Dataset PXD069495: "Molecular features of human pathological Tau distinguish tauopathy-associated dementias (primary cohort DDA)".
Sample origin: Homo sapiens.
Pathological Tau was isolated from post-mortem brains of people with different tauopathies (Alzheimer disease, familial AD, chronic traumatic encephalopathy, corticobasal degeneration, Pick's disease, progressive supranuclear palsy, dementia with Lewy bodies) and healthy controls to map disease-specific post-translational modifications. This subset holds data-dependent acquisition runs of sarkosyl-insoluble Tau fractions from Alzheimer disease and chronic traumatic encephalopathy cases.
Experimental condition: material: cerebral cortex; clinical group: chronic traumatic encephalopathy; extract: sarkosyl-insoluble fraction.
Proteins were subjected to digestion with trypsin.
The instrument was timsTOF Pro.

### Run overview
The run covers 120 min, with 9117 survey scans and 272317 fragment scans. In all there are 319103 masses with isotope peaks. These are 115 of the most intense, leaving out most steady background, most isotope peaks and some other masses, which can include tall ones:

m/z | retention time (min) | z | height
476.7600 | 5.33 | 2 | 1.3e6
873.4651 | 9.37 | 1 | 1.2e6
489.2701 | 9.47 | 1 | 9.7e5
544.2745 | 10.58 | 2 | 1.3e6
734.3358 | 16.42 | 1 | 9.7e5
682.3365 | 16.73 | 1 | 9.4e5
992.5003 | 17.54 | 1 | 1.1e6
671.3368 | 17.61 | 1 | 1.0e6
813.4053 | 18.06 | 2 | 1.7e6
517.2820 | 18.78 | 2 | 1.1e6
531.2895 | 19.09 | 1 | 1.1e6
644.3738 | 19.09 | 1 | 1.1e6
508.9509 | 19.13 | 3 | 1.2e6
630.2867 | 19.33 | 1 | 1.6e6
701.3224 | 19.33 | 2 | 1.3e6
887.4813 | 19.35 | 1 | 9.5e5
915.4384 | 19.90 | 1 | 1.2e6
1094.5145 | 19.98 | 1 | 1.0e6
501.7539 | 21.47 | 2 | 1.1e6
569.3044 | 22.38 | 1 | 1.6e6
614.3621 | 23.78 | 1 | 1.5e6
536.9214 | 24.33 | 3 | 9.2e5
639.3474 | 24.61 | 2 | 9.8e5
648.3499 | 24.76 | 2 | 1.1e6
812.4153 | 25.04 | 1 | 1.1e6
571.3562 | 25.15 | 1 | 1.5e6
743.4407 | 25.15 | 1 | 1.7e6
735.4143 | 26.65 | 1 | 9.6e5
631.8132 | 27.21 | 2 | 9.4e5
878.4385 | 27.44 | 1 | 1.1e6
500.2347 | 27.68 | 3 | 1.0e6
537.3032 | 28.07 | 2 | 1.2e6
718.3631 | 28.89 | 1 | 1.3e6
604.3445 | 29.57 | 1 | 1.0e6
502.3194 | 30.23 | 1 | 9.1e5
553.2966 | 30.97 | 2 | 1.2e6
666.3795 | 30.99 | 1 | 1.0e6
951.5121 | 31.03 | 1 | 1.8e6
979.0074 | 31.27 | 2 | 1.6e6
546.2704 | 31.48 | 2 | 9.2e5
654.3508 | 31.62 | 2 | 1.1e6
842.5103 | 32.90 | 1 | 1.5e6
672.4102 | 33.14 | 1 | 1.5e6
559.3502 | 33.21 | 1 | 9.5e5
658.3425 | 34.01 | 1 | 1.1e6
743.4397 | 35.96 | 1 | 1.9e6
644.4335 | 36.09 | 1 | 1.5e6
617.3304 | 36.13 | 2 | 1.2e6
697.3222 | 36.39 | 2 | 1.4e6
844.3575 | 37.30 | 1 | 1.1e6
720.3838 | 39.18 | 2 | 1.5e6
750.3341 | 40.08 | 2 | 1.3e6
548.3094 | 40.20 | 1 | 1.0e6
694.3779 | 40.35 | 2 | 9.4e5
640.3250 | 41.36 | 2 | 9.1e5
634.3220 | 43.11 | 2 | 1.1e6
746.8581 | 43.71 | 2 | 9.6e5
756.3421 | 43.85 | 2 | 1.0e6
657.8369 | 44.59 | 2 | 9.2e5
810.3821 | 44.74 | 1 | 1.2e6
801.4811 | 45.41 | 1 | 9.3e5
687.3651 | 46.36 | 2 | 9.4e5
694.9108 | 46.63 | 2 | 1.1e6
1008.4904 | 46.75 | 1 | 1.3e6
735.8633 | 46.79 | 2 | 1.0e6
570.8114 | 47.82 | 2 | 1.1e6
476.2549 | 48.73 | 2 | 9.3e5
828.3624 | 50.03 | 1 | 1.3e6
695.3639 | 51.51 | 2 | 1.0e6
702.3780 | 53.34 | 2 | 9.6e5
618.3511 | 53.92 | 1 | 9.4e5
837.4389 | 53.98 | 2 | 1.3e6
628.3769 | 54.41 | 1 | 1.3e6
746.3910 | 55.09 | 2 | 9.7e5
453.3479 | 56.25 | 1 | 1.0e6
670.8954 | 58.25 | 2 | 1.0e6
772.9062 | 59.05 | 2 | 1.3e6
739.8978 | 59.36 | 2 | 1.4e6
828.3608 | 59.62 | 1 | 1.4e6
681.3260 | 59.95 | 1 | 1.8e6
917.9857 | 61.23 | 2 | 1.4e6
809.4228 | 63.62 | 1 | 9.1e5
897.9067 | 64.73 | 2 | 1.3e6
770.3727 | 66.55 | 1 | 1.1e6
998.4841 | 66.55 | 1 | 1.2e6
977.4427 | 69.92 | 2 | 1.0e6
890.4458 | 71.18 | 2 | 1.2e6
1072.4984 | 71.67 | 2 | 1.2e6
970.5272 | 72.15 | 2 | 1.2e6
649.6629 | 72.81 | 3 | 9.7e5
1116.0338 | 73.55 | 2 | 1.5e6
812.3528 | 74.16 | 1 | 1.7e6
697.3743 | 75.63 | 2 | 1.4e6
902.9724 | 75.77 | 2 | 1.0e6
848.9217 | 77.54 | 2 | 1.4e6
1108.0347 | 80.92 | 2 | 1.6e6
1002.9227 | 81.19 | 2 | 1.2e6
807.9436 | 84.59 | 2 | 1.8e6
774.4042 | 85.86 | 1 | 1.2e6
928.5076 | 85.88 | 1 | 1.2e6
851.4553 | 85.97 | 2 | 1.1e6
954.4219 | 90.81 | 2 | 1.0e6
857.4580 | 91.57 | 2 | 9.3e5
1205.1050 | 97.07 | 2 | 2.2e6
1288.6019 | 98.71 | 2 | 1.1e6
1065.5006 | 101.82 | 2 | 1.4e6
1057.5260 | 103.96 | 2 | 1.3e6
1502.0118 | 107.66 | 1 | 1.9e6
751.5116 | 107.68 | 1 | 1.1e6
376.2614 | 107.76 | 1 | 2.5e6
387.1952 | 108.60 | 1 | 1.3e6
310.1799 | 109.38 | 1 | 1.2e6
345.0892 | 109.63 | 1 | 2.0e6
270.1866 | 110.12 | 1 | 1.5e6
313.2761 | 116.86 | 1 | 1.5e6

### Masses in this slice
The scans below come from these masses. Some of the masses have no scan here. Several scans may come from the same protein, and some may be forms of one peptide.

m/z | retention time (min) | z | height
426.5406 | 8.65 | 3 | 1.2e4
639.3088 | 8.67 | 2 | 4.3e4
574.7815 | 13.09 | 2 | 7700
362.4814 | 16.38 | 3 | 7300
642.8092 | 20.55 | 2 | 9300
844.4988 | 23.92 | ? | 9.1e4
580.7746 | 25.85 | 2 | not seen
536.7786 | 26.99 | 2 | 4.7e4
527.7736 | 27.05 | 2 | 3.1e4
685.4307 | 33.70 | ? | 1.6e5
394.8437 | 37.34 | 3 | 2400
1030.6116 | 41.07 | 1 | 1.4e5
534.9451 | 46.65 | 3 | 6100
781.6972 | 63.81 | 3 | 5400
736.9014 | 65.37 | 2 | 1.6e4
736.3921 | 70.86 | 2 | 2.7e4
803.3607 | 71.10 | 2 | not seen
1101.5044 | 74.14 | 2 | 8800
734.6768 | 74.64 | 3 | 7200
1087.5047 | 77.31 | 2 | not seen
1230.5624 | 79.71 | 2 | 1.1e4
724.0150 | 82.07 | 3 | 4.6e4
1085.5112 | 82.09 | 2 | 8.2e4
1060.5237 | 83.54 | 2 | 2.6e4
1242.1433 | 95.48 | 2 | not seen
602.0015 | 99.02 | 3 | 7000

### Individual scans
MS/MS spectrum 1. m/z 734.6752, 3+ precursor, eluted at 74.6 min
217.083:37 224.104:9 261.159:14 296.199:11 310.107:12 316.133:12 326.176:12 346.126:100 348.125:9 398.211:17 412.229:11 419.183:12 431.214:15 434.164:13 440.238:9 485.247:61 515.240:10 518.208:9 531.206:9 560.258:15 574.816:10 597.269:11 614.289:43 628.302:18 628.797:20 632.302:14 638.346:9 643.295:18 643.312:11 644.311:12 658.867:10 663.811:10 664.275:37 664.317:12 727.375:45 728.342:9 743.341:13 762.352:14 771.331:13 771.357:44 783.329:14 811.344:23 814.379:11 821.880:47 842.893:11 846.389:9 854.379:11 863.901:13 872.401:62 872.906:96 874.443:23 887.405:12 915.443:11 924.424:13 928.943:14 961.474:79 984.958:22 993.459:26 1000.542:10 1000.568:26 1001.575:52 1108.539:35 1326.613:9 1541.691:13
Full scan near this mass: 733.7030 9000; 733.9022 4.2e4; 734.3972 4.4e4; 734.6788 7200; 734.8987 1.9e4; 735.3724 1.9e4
Peptide: SEEITTGSAW(diox)FSFLESHNK (90%)
Protein: Astrocytic phosphoprotein PEA-15 (PEA15, Q15121)
Fragment annotation: 261.16 -> y2 | 398.21 -> y3 | 485.25 -> y4 | 614.29 -> y5 | 727.38 -> y6 | 874.44 -> y7 | 961.47 -> y8 | 1108.54 -> y9 | 1326.61 -> y10 | 663.81 -> y10(2+) | 1541.69 -> y13 | 771.36 -> y13(2+) | 821.88 -> y14(2+) | 872.40 -> y15(2+) | 928.94 -> y16(2+) | 993.46 -> y17(2+) | 217.08 -> b2 | 346.13 -> b3 | 560.26 -> b5 | 597.27 -> y5-NH3 | 762.35 -> y13-H2O(2+) | 863.90 -> y15-NH3(2+) | 984.96 -> y17-NH3(2+) | 643.30 -> b6-H2O | 664.32 -> y10(2+) M+1 | 872.91 -> y15(2+) M+1

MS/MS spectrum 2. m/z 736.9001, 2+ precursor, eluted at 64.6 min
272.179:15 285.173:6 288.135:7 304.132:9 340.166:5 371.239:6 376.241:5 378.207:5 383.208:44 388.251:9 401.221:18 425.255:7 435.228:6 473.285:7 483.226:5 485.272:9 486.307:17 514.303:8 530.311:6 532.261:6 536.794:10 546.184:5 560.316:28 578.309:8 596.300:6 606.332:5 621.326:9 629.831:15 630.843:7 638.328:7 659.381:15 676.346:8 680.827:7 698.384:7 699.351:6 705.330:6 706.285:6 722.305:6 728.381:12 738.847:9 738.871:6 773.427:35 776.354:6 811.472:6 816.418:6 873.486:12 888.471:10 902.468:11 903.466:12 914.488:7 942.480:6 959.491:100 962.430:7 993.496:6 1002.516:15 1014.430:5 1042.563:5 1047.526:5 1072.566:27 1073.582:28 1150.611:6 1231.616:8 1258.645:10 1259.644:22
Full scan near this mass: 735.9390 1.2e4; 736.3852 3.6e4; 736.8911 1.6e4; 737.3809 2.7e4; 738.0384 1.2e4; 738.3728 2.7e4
Peptide: ITWIGENVSGLQR (99%)
Protein: Coactosin-like protein (COTL1, Q14019)
Fragment annotation: 473.29 -> y4 | 560.32 -> y5 | 659.38 -> y6 | 773.43 -> y7 | 902.47 -> y8 | 959.49 -> y9 | 1072.57 -> y10 | 536.79 -> y10(2+) | 1258.65 -> y11 | 629.83 -> y11(2+) | 401.22 -> b3 | 514.30 -> b4 | 378.21 -> y7-H2O(2+) | 942.48 -> y9-NH3 | 621.33 -> y11-NH3(2+) | 383.21 -> b3-H2O | 486.31 -> a4 | 728.38 -> p-NH3(2+) | 288.14 -> int TW | 903.47 -> y8 M+1

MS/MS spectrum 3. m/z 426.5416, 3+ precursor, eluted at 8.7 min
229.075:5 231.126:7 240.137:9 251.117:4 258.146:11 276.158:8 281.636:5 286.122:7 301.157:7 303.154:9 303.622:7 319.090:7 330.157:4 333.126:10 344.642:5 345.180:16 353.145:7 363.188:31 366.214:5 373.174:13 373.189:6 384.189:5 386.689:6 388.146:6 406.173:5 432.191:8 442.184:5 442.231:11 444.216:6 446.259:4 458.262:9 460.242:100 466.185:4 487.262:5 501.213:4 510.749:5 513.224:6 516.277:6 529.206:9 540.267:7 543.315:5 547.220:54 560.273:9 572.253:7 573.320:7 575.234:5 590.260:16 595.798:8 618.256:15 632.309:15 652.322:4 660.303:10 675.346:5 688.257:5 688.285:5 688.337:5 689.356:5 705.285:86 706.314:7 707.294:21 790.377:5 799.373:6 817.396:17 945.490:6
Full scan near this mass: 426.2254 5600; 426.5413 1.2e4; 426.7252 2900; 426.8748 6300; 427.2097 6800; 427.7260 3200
Peptide: SAC(pam)KEDIPSEK (99%)
Protein: Astrocytic phosphoprotein PEA-15 (PEA15, Q15121)
Fragment annotation: 276.16 -> y2 | 363.19 -> y3 | 460.24 -> y4 | 573.32 -> y5 | 817.40 -> y7 | 945.49 -> y8 | 560.27 -> y9(2+) | 595.80 -> y10(2+) | 333.13 -> b3 | 590.26 -> b5 | 705.29 -> b6 | 353.15 -> b6(2+) | 258.15 -> y2-H2O | 345.18 -> y3-H2O | 442.23 -> y4-H2O | 799.37 -> y7-H2O | 572.25 -> b5-H2O | 688.26 -> b6-NH3 | 373.17 -> int KED | 432.19 -> int C(pam)KE | 547.22 -> int C(pam)KED

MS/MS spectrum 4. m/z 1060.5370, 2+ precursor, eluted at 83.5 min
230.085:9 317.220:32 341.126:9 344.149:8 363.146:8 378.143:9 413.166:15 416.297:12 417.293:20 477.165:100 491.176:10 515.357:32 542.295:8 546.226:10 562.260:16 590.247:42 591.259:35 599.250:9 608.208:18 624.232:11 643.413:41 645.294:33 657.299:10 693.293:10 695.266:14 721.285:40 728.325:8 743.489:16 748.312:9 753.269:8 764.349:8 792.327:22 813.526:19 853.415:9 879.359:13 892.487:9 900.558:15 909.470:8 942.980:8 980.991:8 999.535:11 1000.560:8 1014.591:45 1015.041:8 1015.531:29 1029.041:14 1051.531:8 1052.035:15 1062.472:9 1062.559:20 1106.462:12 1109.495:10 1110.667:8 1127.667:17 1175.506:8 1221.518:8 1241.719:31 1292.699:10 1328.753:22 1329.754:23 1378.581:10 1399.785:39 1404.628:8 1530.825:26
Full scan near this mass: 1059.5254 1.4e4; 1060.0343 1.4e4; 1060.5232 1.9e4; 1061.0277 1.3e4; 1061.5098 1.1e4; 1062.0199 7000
Peptide: VM(ox)DDIMASNLNSAVQVVGLK (99%)
Protein: Armadillo repeat-containing X-linked protein 2 (ARMCX2, Q7L311)
Fragment annotation: 317.22 -> y3 | 515.36 -> y5 | 643.41 -> y6 | 813.53 -> y8 | 900.56 -> y9 | 1014.59 -> y10 | 1127.67 -> y11 | 1241.72 -> y12 | 1328.75 -> y13 | 1399.79 -> y14 | 1530.83 -> y15 | 477.17 -> b4 | 590.25 -> b5 | 721.29 -> b6 | 792.33 -> b7 | 879.36 -> b8 | 1378.58 -> b13 | 1110.67 -> y11-NH3 | 413.17 -> b4-CH4SO | 728.33 -> b7-CH4SO | 693.29 -> a6 | 1051.53 -> p-H2O(2+) | 1052.04 -> p-NH3(2+) | 1329.75 -> y13 M+1

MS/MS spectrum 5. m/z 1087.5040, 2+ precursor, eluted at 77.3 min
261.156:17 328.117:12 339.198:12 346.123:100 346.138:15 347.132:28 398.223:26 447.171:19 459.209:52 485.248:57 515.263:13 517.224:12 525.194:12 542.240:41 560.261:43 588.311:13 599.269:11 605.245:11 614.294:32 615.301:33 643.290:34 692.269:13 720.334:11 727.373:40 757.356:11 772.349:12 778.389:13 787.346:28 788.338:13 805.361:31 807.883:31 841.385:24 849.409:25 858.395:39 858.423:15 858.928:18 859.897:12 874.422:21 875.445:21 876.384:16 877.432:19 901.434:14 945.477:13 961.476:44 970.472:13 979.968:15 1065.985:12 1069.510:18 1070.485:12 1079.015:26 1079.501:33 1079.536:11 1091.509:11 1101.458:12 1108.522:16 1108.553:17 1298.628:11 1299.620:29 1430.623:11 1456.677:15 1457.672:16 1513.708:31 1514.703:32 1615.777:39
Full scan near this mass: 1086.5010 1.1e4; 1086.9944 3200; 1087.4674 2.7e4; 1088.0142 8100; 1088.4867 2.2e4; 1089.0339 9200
Relative to scan 1, this peptide measures about 28.01 Da lighter. The peaks in common include scan 1's b3, b5, y2, y4, y5, y6, y8 and y9. Shifted by that mass, divided by the ion's charge: that scan's y10 to 1298.63, y13 to 1513.71, y13(2+) to 757.36, y14(2+) to 807.88, y15(2+) to 858.40.
Peptide: SEEITTGSAW(kyn)FSFLESHNK (90%)
Protein: Astrocytic phosphoprotein PEA-15 (PEA15, Q15121)
Fragment annotation: 261.16 -> y2 | 398.22 -> y3 | 485.25 -> y4 | 614.29 -> y5 | 727.37 -> y6 | 961.48 -> y8 | 1108.55 -> y9 | 1298.63 -> y10 | 1456.68 -> y12 | 1513.71 -> y13 | 757.36 -> y13(2+) | 807.88 -> y14(2+) | 858.40 -> y15(2+) | 346.12 -> b3 | 459.21 -> b4 | 560.26 -> b5 | 805.36 -> b8 | 876.38 -> b9 | 1091.51 -> y9-NH3 | 720.33 -> y12-NH3(2+) | 849.41 -> y15-H2O(2+) | 970.47 -> y17-H2O(2+) | 328.12 -> b3-H2O | 542.24 -> b5-H2O | 643.29 -> b6-H2O | 787.35 -> b8-H2O | 1457.67 -> y12 M+1 | 1514.70 -> y13 M+1

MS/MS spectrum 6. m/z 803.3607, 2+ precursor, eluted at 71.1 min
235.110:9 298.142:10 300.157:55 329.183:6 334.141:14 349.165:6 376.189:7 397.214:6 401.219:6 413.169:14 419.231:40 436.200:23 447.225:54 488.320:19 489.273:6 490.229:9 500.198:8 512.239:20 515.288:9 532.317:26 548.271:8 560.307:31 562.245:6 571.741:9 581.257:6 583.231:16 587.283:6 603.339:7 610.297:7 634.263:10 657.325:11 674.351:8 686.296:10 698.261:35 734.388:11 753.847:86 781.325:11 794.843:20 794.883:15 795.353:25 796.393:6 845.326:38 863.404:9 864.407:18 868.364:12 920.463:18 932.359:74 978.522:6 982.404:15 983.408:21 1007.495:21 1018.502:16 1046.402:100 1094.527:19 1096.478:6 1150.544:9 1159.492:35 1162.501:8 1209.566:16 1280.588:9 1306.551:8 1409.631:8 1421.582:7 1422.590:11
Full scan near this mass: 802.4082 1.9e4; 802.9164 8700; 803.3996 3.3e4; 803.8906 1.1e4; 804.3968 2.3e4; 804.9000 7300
Peptide: IADFLNSFDM(ox)SC(pam)R (99%)
Protein: Protein BRICK1 (BRK1, Q8WUW1)
Fragment annotation: 349.17 -> y2 | 436.20 -> y3 | 583.23 -> y4 | 698.26 -> y5 | 845.33 -> y6 | 932.36 -> y7 | 1046.40 -> y8 | 1159.49 -> y9 | 1306.55 -> y10 | 1421.58 -> y11 | 300.16 -> b3 | 447.23 -> b4 | 560.31 -> b5 | 674.35 -> b6 | 634.26 -> y5-CH4SO | 781.33 -> y6-CH4SO | 868.36 -> y7-CH4SO | 982.40 -> y8-CH4SO | 571.74 -> y9-NH3(2+) | 657.33 -> b6-NH3 | 419.23 -> a4 | 794.84 -> p-NH3(2+) | 235.11 -> int SF | 334.14 -> int ADF | 376.19 -> int DFL | 490.23 -> int DFLN | 1422.59 -> y11 M+1

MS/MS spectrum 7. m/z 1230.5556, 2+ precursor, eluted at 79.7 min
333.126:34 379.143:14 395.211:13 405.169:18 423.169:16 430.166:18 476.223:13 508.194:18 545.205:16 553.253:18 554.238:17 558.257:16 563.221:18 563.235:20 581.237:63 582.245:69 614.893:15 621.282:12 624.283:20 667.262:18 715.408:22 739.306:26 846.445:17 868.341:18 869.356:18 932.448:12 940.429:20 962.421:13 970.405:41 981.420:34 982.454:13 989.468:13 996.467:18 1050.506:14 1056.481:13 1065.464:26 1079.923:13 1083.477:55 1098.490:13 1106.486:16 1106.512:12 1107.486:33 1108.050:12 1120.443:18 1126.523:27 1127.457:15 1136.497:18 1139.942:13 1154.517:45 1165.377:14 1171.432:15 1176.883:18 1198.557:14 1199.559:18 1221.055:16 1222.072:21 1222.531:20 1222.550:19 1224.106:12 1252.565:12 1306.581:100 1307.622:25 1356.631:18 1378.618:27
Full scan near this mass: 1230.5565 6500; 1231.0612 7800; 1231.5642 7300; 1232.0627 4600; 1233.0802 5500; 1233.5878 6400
Peptide: TFC(pam)GTPEYLAPEVLEDNDYGR (99%)
Protein: RAC-alpha serine/threonine-protein kinase (AKT1, P31749) (or a close relative)
Fragment annotation: 395.21 -> y3 | 624.28 -> y5 | 739.31 -> y6 | 868.34 -> y7 | 981.42 -> y8 | 1306.58 -> y11 | 940.43 -> y16(2+) | 1106.49 -> y19(2+) | 423.17 -> b3 | 581.24 -> b5 | 970.41 -> b8 | 1083.48 -> b9 | 1154.52 -> b10 | 982.45 -> y17-NH3(2+) | 563.22 -> b5-H2O | 1065.46 -> b9-H2O | 1136.50 -> b10-H2O | 1126.52 -> a10 | 379.14 -> int FC(pam)G

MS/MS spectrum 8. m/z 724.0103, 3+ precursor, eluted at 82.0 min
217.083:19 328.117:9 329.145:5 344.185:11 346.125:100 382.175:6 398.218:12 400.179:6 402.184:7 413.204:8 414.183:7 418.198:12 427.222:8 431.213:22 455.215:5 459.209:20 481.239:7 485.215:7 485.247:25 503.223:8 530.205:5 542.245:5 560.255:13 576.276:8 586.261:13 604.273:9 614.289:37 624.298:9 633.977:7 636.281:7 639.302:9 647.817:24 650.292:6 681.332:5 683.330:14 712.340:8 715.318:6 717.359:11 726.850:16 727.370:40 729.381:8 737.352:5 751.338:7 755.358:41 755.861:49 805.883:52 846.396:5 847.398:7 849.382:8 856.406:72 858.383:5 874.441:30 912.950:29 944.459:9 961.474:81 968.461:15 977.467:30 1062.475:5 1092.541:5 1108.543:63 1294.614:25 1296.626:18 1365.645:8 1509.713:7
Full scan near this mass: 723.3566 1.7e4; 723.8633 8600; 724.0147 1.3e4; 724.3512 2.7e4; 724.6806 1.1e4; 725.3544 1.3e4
Against scan 5, the neutral mass is about 3.98 Da lighter. Shared peaks include that scan's b4, b5, y3, y4, y5, y6, y8 and y9. Moved by the same mass, divided by the ion's charge: that scan's y13 to 1509.71, y13(2+) to 755.36, y14(2+) to 805.88, y15(2+) to 856.41.
Peptide: SEEITTGSAWFSFLESHNK (99%)
Protein: Astrocytic phosphoprotein PEA-15 (PEA15, Q15121)
Fragment annotation: 398.22 -> y3 | 485.25 -> y4 | 614.29 -> y5 | 727.37 -> y6 | 874.44 -> y7 | 961.47 -> y8 | 481.24 -> y8(2+) | 1108.54 -> y9 | 1294.61 -> y10 | 647.82 -> y10(2+) | 1365.65 -> y11 | 683.33 -> y11(2+) | 726.85 -> y12(2+) | 1509.71 -> y13 | 755.36 -> y13(2+) | 805.88 -> y14(2+) | 856.41 -> y15(2+) | 912.95 -> y16(2+) | 977.47 -> y17(2+) | 217.08 -> b2 | 346.13 -> b3 | 459.21 -> b4 | 560.26 -> b5 | 1062.48 -> b10 | 944.46 -> y8-NH3 | 639.30 -> y10-NH3(2+) | 847.40 -> y15-H2O(2+) | 968.46 -> y17-H2O(2+) | 328.12 -> b3-H2O | 542.25 -> b5-H2O | 858.38 -> b9-H2O | 431.21 -> a4 | 344.19 -> int EIT | 382.18 -> int FSF | 755.86 -> y13(2+) M+1

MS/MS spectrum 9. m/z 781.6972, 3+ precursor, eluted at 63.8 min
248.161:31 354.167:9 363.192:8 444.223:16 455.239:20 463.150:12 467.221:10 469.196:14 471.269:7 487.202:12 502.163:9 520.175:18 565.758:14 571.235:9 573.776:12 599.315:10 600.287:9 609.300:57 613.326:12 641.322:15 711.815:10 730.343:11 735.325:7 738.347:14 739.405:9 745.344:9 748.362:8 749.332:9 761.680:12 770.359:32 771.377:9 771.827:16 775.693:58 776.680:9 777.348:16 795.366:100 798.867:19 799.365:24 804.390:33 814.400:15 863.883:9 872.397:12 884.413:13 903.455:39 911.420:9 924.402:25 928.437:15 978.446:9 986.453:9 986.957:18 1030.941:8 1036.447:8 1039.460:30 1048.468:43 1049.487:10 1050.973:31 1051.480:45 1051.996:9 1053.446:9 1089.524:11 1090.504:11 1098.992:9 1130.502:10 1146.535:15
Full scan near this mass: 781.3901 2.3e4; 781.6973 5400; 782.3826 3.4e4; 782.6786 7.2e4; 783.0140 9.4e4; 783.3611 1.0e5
Peptide: ELEDLFHTIDSDNTNHVDTK (99%)
Protein: N-terminal EF-hand calcium-binding protein 2 (NECAB2, Q7Z6G3)
Fragment annotation: 248.16 -> y2 | 363.19 -> y3 | 599.32 -> y5 | 814.40 -> y7 | 928.44 -> y8 | 1130.50 -> y10 | 565.76 -> y10(2+) | 730.34 -> y13(2+) | 798.87 -> y14(2+) | 872.40 -> y15(2+) | 986.45 -> y17(2+) | 1050.97 -> y18(2+) | 487.20 -> b4 | 600.29 -> b5 | 884.41 -> b7 | 1048.47 -> b18(2+) | 1098.99 -> b19(2+) | 911.42 -> y8-NH3 | 354.17 -> b3-H2O | 469.20 -> b4-H2O | 863.88 -> b15-H2O(2+) | 1039.46 -> b18-H2O(2+) | 775.69 -> p-H2O(3+) | 467.22 -> int HTID | 799.37 -> y14(2+) M+1 | 986.96 -> y17(2+) M+1 | 1051.48 -> y18(2+) M+1
Likely also present: AFVHWYVGEGM(ox)EEGEFSEAR [z=3] - 455.24 -> b4 | 609.30 -> y5 | 641.32 -> b5 | 795.37 -> y7 | 903.46 -> b7 | 924.40 -> y8 | 1053.45 -> y9 | 1146.54 -> b10

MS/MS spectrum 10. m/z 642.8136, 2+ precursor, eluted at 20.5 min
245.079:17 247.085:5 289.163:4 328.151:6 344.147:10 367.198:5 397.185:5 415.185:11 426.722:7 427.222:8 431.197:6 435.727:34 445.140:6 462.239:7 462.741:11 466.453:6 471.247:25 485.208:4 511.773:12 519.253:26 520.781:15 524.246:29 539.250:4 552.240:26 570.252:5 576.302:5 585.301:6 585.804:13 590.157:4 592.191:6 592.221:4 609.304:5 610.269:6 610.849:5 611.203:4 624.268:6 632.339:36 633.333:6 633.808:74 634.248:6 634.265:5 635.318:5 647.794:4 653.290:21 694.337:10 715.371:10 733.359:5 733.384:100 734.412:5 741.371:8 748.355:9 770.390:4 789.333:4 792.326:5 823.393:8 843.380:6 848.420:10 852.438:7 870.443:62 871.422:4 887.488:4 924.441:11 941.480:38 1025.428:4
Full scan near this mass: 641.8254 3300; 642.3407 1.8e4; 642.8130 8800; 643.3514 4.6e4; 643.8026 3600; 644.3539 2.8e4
Peptide: DEVAHTLTENR (99%)
Protein: RAC-alpha serine/threonine-protein kinase (AKT1, P31749)
Fragment annotation: 289.16 -> y2 | 519.25 -> y4 | 632.34 -> y5 | 733.38 -> y6 | 367.20 -> y6(2+) | 870.44 -> y7 | 435.73 -> y7(2+) | 941.48 -> y8 | 471.25 -> y8(2+) | 520.78 -> y9(2+) | 585.30 -> y10(2+) | 245.08 -> b2 | 344.15 -> b3 | 415.19 -> b4 | 552.24 -> b5 | 653.29 -> b6 | 715.37 -> y6-H2O | 852.44 -> y7-H2O | 426.72 -> y7-H2O(2+) | 924.44 -> y8-NH3 | 462.24 -> y8-H2O(2+) | 511.77 -> y9-H2O(2+) | 576.30 -> y10-H2O(2+) | 748.36 -> b7-H2O | 524.25 -> a5 | 633.81 -> p-H2O(2+)

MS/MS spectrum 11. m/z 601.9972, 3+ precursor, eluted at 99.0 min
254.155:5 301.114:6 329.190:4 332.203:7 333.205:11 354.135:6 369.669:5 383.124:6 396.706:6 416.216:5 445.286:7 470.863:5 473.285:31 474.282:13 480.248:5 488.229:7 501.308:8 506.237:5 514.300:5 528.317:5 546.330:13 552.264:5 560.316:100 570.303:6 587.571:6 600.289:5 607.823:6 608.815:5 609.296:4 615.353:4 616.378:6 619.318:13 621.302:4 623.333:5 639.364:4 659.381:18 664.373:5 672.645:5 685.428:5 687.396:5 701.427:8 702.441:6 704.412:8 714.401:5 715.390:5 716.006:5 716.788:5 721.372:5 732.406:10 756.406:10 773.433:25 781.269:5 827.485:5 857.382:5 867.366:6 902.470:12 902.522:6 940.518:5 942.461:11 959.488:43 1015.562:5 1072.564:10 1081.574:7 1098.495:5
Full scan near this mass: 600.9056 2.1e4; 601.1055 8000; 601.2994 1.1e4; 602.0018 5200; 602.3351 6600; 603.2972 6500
Compared with scan 2, this peptide measures about 331.18 Da heavier. Shared peaks include scan 2's y4, y5, y6, y7, y8, y9 and y10. Shifted by that mass: scan 2's b3 to 732.41 (b6 here).
Peptide: FALITWIGENVSGLQR (99%)
Protein: Coactosin-like protein (COTL1, Q14019)
Fragment annotation: 473.29 -> y4 | 560.32 -> y5 | 659.38 -> y6 | 773.43 -> y7 | 902.47 -> y8 | 959.49 -> y9 | 480.25 -> y9(2+) | 1072.56 -> y10 | 332.20 -> b3 | 445.29 -> b4 | 546.33 -> b5 | 732.41 -> b6 | 902.52 -> b8 | 756.41 -> y7-NH3 | 942.46 -> y9-NH3 | 528.32 -> b5-H2O | 714.40 -> b6-H2O | 827.49 -> b7-H2O | 704.41 -> a6 | 301.11 -> int GEN | 514.30 -> int LITW

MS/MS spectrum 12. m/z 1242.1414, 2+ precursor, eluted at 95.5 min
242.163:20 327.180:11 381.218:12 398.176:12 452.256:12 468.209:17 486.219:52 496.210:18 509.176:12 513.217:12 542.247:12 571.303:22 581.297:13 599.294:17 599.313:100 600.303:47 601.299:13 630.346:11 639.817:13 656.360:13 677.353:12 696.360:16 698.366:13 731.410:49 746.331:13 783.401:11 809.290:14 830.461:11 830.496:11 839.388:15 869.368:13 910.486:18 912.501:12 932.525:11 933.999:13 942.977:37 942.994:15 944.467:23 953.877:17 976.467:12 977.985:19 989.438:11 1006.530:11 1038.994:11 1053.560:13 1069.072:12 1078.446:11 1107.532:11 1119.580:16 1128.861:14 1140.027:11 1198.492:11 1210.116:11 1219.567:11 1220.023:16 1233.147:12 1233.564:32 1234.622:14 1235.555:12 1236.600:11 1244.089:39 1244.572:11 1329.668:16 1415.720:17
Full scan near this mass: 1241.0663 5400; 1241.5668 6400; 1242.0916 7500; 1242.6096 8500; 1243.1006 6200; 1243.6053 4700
Peptide: ALDEGIPITSASYYATVTLDQVR (90%)
Protein: Queuosine 5'-phosphate N-glycosylase/hydrolase (QNG1, Q5T6V5)
Fragment annotation: 630.35 -> y5 | 731.41 -> y6 | 830.46 -> y7 | 1415.72 -> y12 | 942.99 -> y17(2+) | 486.22 -> b5 | 599.29 -> b6 | 696.36 -> b7 | 910.49 -> b9 | 934.00 -> y17-H2O(2+) | 468.21 -> b5-H2O | 581.30 -> b6-H2O | 1233.15 -> p-H2O(2+)

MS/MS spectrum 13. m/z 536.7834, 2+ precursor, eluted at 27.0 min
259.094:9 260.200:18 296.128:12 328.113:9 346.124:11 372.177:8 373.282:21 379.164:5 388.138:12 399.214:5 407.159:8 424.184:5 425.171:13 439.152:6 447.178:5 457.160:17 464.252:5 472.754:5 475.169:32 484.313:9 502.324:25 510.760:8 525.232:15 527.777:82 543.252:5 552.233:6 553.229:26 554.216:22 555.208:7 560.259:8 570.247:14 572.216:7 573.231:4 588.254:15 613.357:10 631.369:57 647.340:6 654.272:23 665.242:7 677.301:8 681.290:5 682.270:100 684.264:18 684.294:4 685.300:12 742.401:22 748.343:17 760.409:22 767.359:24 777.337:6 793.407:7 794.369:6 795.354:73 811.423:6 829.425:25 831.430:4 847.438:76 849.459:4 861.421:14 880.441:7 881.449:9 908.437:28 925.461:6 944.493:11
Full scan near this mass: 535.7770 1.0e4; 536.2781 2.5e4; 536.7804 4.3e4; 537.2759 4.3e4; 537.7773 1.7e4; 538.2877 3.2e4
Peptide: QPSEEEIIK (99%)
Protein: Astrocytic phosphoprotein PEA-15 (PEA15, Q15121)
Fragment annotation: 260.20 -> y2 | 373.28 -> y3 | 502.32 -> y4 | 631.37 -> y5 | 760.41 -> y6 | 847.44 -> y7 | 944.49 -> y8 | 472.75 -> y8(2+) | 484.31 -> y4-H2O | 613.36 -> y5-H2O | 742.40 -> y6-H2O | 829.43 -> y7-H2O | 296.13 -> b3-NH3 | 424.18 -> b4-H2O | 425.17 -> b4-NH3 | 553.23 -> b5-H2O | 554.22 -> b5-NH3 | 682.27 -> b6-H2O | 795.35 -> b7-H2O | 908.44 -> b8-H2O | 527.78 -> p-H2O(2+) | 259.09 -> int EE | 328.11 -> int SEE-H2O | 346.12 -> int SEE | 372.18 -> int EEI | 388.14 -> int EEE | 475.17 -> int SEEE

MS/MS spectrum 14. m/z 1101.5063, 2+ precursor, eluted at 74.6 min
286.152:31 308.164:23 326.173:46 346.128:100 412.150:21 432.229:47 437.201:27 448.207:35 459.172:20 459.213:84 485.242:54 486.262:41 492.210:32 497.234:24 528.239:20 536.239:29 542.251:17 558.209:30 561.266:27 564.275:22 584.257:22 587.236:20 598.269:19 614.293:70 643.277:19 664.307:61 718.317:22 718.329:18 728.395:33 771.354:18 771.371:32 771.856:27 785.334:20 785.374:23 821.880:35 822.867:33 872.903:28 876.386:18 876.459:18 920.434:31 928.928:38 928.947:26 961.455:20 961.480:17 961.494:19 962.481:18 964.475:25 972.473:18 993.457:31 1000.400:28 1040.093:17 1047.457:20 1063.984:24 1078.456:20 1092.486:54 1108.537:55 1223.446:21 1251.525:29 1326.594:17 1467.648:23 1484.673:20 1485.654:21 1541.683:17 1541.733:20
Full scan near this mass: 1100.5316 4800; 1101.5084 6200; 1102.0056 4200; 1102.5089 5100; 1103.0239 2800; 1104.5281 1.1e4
Same neutral mass as scan 1, in a different charge state and at about the same time. Shared peaks include scan 1's y8, y9, y10, y13, y13(2+), y14(2+), y16(2+) and y17(2+).
Peptide: SEEITTGSAW(diox)FSFLESHNK (90%)
Protein: Astrocytic phosphoprotein PEA-15 (PEA15, Q15121)
Fragment annotation: 485.24 -> y4 | 614.29 -> y5 | 961.48 -> y8 | 1108.54 -> y9 | 1326.59 -> y10 | 1484.67 -> y12 | 1541.68 -> y13 | 771.35 -> y13(2+) | 821.88 -> y14(2+) | 928.95 -> y16(2+) | 993.46 -> y17(2+) | 346.13 -> b3 | 459.21 -> b4 | 718.33 -> b7 | 876.39 -> b9 | 1467.65 -> y12-NH3 | 920.43 -> y16-NH3(2+) | 542.25 -> b5-H2O | 1092.49 -> p-H2O(2+) | 771.86 -> y13(2+) M+1 | 962.48 -> y8 M+1

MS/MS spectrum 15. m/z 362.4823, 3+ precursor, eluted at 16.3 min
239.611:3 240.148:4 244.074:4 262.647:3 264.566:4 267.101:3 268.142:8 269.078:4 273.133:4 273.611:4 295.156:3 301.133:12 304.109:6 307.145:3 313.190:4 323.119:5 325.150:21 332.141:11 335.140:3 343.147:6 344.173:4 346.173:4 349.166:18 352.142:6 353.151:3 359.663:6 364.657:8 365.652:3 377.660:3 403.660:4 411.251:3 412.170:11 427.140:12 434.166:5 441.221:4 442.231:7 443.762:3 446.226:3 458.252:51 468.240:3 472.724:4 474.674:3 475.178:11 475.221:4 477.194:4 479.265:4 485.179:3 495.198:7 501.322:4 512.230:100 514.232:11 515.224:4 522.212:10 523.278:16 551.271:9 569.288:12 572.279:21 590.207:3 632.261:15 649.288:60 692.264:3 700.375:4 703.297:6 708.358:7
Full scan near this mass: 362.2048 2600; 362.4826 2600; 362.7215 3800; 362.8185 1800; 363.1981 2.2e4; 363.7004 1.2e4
Peptide: FDC(pam)HYC(pam)R (98%)
Protein: Four and a half LIM domains protein 1 (FHL1, Q13642)
Fragment annotation: 349.17 -> y2 | 512.23 -> y3 | 649.29 -> y4 | 325.15 -> y4(2+) | 412.17 -> y5(2+) | 332.14 -> y2-NH3 | 495.20 -> y3-NH3 | 632.26 -> y4-NH3 | 403.66 -> y5-NH3(2+) | 301.13 -> int HY | 427.14 -> int DC(pam)H | 475.18 -> int C(pam)HY | 590.21 -> int DC(pam)HY

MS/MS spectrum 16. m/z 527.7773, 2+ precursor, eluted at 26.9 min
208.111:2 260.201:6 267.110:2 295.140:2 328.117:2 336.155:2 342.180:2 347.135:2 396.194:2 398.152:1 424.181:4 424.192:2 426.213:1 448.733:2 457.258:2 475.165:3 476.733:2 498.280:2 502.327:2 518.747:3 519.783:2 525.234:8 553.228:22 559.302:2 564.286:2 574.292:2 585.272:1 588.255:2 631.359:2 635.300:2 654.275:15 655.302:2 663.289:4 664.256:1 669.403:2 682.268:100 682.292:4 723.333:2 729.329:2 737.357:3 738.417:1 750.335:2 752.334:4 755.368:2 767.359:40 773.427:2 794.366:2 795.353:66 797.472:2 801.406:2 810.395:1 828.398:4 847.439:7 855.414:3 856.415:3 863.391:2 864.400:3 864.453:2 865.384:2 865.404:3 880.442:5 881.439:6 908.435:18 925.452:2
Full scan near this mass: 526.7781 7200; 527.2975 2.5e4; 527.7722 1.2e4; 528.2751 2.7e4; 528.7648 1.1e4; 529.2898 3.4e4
Peptide: unknown

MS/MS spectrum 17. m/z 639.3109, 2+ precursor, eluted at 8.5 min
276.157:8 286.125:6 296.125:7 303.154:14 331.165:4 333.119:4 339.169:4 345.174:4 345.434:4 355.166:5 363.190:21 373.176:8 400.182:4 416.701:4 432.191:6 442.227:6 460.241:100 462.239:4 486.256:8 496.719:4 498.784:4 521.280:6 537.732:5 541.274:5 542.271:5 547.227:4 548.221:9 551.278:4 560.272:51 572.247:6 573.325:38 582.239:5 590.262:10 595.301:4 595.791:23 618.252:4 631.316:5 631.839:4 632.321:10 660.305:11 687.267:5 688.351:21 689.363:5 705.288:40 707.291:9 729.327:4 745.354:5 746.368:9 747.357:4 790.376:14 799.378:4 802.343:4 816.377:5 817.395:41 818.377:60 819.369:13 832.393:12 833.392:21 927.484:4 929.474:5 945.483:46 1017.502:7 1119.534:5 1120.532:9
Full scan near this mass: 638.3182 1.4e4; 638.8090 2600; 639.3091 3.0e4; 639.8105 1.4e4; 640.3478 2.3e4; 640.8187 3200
The same neutral mass as scan 3, in a different charge state and at about the same time. The peaks in common include that scan's y2, y3, y4, y5, y7, y8, y9(2+) and y10(2+).
Peptide: SAC(pam)KEDIPSEK (99%)
Protein: Astrocytic phosphoprotein PEA-15 (PEA15, Q15121)
Fragment annotation: 276.16 -> y2 | 363.19 -> y3 | 460.24 -> y4 | 573.33 -> y5 | 688.35 -> y6 | 817.40 -> y7 | 945.48 -> y8 | 1119.53 -> y9 | 560.27 -> y9(2+) | 595.79 -> y10(2+) | 333.12 -> b3 | 590.26 -> b5 | 705.29 -> b6 | 818.38 -> b7 | 345.17 -> y3-H2O | 442.23 -> y4-H2O | 799.38 -> y7-H2O | 927.48 -> y8-H2O | 572.25 -> b5-H2O | 790.38 -> a7 | 432.19 -> int C(pam)KE | 486.26 -> int KEDI

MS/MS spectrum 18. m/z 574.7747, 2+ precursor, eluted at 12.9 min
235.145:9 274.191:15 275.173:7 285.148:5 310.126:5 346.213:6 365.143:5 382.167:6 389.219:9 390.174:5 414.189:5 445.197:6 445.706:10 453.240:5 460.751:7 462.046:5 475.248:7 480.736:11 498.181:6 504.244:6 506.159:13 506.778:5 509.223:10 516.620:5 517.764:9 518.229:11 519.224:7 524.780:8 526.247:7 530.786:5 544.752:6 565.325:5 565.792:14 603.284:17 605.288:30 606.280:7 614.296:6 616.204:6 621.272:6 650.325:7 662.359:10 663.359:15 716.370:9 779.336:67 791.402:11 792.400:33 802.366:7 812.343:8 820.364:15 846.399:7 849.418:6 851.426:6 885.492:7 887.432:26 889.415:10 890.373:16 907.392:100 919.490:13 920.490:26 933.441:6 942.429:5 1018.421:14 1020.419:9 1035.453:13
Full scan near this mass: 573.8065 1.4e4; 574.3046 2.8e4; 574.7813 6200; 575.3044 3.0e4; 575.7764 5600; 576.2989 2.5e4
Peptide: IQQC(pam)TDDVR (99%)
Protein: Coactosin-like protein (COTL1, Q14019)
Fragment annotation: 274.19 -> y2 | 389.22 -> y3 | 504.24 -> y4 | 605.29 -> y5 | 779.34 -> y6 | 390.17 -> y6(2+) | 907.39 -> y7 | 1035.45 -> y8 | 518.23 -> y8(2+) | 890.37 -> y7-NH3 | 445.20 -> y7-H2O(2+) | 1018.42 -> y8-NH3 | 509.22 -> y8-H2O(2+) | 526.25 -> b4-H2O | 506.16 -> int C(pam)TDD

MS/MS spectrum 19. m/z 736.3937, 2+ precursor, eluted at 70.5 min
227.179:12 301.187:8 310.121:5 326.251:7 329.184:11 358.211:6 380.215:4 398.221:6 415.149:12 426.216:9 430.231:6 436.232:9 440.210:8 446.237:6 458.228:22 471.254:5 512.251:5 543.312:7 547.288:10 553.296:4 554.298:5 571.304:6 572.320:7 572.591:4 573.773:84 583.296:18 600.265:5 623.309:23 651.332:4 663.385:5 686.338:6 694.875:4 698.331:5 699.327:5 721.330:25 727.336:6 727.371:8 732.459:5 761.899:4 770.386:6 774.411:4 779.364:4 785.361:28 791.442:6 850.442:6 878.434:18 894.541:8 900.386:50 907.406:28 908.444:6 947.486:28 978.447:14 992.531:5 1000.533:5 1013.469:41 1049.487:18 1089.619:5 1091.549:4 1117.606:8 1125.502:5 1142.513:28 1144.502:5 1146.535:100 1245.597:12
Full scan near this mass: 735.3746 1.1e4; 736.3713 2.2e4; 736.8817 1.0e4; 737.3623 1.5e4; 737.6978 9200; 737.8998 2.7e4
Peptide: ILVPAAWC(pam)TVGRD (99%)
Protein: N-terminal EF-hand calcium-binding protein 2 (NECAB2, Q7Z6G3)
Fragment annotation: 446.24 -> y4 | 547.29 -> y5 | 721.33 -> y6 | 907.41 -> y7 | 978.45 -> y8 | 1049.49 -> y9 | 1146.54 -> y10 | 573.77 -> y10(2+) | 1245.60 -> y11 | 623.31 -> y11(2+) | 227.18 -> b2 | 426.22 -> int PAAW | 600.27 -> int PAAWC(pam)
Likely also present: TGGLEIDSDFGGFR [z=2] - 329.18 -> b4 | 436.23 -> y4 | 458.23 -> b5 | 583.30 -> y5 | 686.34 -> b7 | 698.33 -> y6 | 785.36 -> y7 | 900.39 -> y8 | 1013.47 -> y9 | 1142.51 -> y10

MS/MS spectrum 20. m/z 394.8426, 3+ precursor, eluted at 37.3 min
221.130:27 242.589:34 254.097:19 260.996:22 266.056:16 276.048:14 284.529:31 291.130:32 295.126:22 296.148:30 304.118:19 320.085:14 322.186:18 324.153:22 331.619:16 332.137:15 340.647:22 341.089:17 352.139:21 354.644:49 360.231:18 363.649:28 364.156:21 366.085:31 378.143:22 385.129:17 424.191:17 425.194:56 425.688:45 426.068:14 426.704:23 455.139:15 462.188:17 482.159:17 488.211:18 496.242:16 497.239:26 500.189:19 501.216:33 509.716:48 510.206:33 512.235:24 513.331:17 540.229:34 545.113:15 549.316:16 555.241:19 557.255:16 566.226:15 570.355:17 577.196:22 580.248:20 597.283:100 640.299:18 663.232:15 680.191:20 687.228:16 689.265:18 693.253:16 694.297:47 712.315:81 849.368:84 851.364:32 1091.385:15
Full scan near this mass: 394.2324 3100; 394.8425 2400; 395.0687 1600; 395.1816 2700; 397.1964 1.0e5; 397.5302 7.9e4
Peptide: FWHDTC(pam)FR (98%)
Protein: Four and a half LIM domains protein 1 (FHL1, Q13642)
Fragment annotation: 322.19 -> y2 | 496.24 -> y3 | 597.28 -> y4 | 712.32 -> y5 | 849.37 -> y6 | 425.19 -> y6(2+) | 580.25 -> y4-NH3 | 694.30 -> y5-H2O | 509.72 -> y7-NH3(2+)

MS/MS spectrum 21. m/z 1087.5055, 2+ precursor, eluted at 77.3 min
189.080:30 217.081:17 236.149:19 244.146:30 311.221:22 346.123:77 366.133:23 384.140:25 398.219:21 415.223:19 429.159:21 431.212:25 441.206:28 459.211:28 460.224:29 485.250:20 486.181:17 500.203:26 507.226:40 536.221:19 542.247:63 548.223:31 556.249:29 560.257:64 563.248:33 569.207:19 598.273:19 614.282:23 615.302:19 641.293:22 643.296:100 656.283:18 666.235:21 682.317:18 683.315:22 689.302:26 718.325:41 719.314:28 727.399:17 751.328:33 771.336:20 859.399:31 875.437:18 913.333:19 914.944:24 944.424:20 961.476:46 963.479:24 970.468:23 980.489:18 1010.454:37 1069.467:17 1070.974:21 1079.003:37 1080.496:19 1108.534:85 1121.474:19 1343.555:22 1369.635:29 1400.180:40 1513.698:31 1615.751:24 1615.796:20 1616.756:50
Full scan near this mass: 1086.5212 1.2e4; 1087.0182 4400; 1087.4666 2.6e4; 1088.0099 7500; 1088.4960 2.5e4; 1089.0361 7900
The same precursor as scan 5 and at about the same time. Recurring here: scan 5's b4, b5, y3, y4, y5, y8, y9 and y13.
Peptide: SEEITTGSAW(kyn)FSFLESHNK (85%)
Protein: Astrocytic phosphoprotein PEA-15 (PEA15, Q15121)
Fragment annotation: 398.22 -> y3 | 485.25 -> y4 | 614.28 -> y5 | 961.48 -> y8 | 1108.53 -> y9 | 1369.64 -> y11 | 1513.70 -> y13 | 914.94 -> y16(2+) | 217.08 -> b2 | 346.12 -> b3 | 459.21 -> b4 | 560.26 -> b5 | 718.33 -> b7 | 641.29 -> y10-NH3(2+) | 970.47 -> y17-H2O(2+) | 441.21 -> b4-H2O | 542.25 -> b5-H2O | 643.30 -> b6-H2O | 431.21 -> a4 | 1079.00 -> p-NH3(2+)

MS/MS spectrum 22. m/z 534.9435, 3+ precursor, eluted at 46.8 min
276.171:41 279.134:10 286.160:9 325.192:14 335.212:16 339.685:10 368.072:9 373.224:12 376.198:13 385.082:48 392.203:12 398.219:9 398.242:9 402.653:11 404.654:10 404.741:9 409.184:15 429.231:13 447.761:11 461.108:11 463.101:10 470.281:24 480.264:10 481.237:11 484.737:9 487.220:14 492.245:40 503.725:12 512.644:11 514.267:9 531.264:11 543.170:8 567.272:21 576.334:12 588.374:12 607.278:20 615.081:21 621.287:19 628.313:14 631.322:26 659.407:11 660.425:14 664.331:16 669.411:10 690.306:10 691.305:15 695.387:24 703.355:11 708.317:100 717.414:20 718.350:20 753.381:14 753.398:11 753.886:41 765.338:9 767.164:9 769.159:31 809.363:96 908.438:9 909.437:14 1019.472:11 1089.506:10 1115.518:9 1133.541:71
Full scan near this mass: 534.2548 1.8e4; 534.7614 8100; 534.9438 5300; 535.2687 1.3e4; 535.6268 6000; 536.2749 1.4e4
Peptide: PPFKPQVTSETDTR (99%)
Protein: RAC-alpha serine/threonine-protein kinase (AKT1, P31749) (or a close relative)
Fragment annotation: 276.17 -> y2 | 492.25 -> y4 | 621.29 -> y5 | 708.32 -> y6 | 809.36 -> y7 | 908.44 -> y8 | 1133.54 -> y10 | 567.27 -> y10(2+) | 631.32 -> y11(2+) | 753.38 -> y13(2+) | 470.28 -> b4 | 695.39 -> b6 | 664.33 -> b12(2+) | 690.31 -> y6-H2O | 1019.47 -> y9-NH3 | 1115.52 -> y10-H2O | 339.69 -> b6-NH3(2+) | 373.22 -> int PFK

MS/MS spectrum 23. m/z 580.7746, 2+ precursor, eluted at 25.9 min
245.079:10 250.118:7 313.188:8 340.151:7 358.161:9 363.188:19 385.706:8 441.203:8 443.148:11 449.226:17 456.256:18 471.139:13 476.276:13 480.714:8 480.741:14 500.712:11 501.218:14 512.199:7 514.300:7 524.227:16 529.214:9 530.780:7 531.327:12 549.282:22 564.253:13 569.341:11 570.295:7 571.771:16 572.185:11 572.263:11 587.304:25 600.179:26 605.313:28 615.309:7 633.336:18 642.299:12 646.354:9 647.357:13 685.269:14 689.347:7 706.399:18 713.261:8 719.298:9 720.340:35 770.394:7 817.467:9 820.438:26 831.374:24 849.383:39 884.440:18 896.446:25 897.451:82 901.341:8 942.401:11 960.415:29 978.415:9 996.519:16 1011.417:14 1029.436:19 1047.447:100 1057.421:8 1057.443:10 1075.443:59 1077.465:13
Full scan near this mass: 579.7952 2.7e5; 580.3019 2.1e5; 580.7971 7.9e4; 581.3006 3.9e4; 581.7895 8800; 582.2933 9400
Peptide: ISE(-h2o)EDELDTK (75%); IS(-h2o)EEDELDTK (5%); ISEE(-h2o)DELDTK (5%)
The doubt is over which residue is modified.
Protein: Astrocytic phosphoprotein PEA-15 (PEA15, Q15121)
Fragment annotation (top candidate): 363.19 -> y3 | 476.28 -> y4 | 605.31 -> y5 | 720.34 -> y6 | 849.38 -> y7 | 960.42 -> y8 | 480.71 -> y8(2+) | 1047.45 -> y9 | 524.23 -> y9(2+) | 441.20 -> b4 | 685.27 -> b6 | 587.30 -> y5-H2O | 831.37 -> y7-H2O | 942.40 -> y8-H2O | 1029.44 -> y9-H2O | 571.77 -> p-H2O(2+) | 572.26 -> p-NH3(2+) | 340.15 -> int DEL-H2O | 358.16 -> int DEL

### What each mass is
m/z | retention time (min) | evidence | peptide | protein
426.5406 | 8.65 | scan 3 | SAC(pam)KEDIPSEK | PEA15
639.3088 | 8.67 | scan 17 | SAC(pam)KEDIPSEK | PEA15
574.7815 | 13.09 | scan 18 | IQQC(pam)TDDVR | COTL1
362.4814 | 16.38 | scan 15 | FDC(pam)HYC(pam)R | FHL1
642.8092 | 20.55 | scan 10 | DEVAHTLTENR | AKT1
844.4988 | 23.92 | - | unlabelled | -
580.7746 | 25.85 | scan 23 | ISE(-h2o)EDELDTK (site uncertain) | PEA15
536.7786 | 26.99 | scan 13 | QPSEEEIIK | PEA15
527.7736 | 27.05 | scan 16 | unlabelled | -
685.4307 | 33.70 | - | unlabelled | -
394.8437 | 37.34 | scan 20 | FWHDTC(pam)FR | FHL1
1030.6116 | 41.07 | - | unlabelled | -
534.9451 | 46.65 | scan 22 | PPFKPQVTSETDTR | AKT1 (or a close relative)
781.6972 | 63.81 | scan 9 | ELEDLFHTIDSDNTNHVDTK | NECAB2
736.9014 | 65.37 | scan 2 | ITWIGENVSGLQR | COTL1
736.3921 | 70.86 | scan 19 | ILVPAAWC(pam)TVGRD | NECAB2
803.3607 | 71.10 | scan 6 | IADFLNSFDM(ox)SC(pam)R | BRK1
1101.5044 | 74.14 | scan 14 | SEEITTGSAW(diox)FSFLESHNK | PEA15
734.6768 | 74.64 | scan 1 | SEEITTGSAW(diox)FSFLESHNK | PEA15
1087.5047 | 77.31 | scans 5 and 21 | SEEITTGSAW(kyn)FSFLESHNK | PEA15
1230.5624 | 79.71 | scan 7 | TFC(pam)GTPEYLAPEVLEDNDYGR | AKT1 (or a close relative)
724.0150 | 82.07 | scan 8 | SEEITTGSAWFSFLESHNK | PEA15
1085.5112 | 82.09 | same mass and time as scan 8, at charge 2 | SEEITTGSAWFSFLESHNK | PEA15
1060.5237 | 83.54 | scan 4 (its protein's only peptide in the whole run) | VM(ox)DDIMASNLNSAVQVVGLK | ARMCX2 (rests on one peptide)
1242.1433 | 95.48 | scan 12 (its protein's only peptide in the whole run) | ALDEGIPITSASYYATVTLDQVR | QNG1 (rests on one peptide)
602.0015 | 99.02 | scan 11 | FALITWIGENVSGLQR | COTL1

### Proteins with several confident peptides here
- Scans 1, 3, 5, 8, 13, 14, 17, 21 and 23: 4 peptides of Astrocytic phosphoprotein PEA-15 (PEA15, Q15121). These scans cover residues 25-54, 89-98 and 114-122 of its 130 residues.
- Scans 2, 11 and 18: 3 peptides of Coactosin-like protein (COTL1, Q14019). These scans cover residues 49-57 and 76-91 of its 142 residues.
- Scans 7, 10 and 22: 3 peptides of RAC-alpha serine/threonine-protein kinase (AKT1, P31749). These scans cover residues 190-200, 308-328 and 423-436 of its 480 residues. 2 of the peptides could also come from a close relative.
- Scans 9 and 19: 2 peptides of N-terminal EF-hand calcium-binding protein 2 (NECAB2, Q7Z6G3). These scans cover residues 98-117 and 374-386 of its 386 residues.
- Scans 15 and 20: 2 peptides of Four and a half LIM domains protein 1 (FHL1, Q13642). These scans cover residues 5-11 and 60-67 of its 323 residues.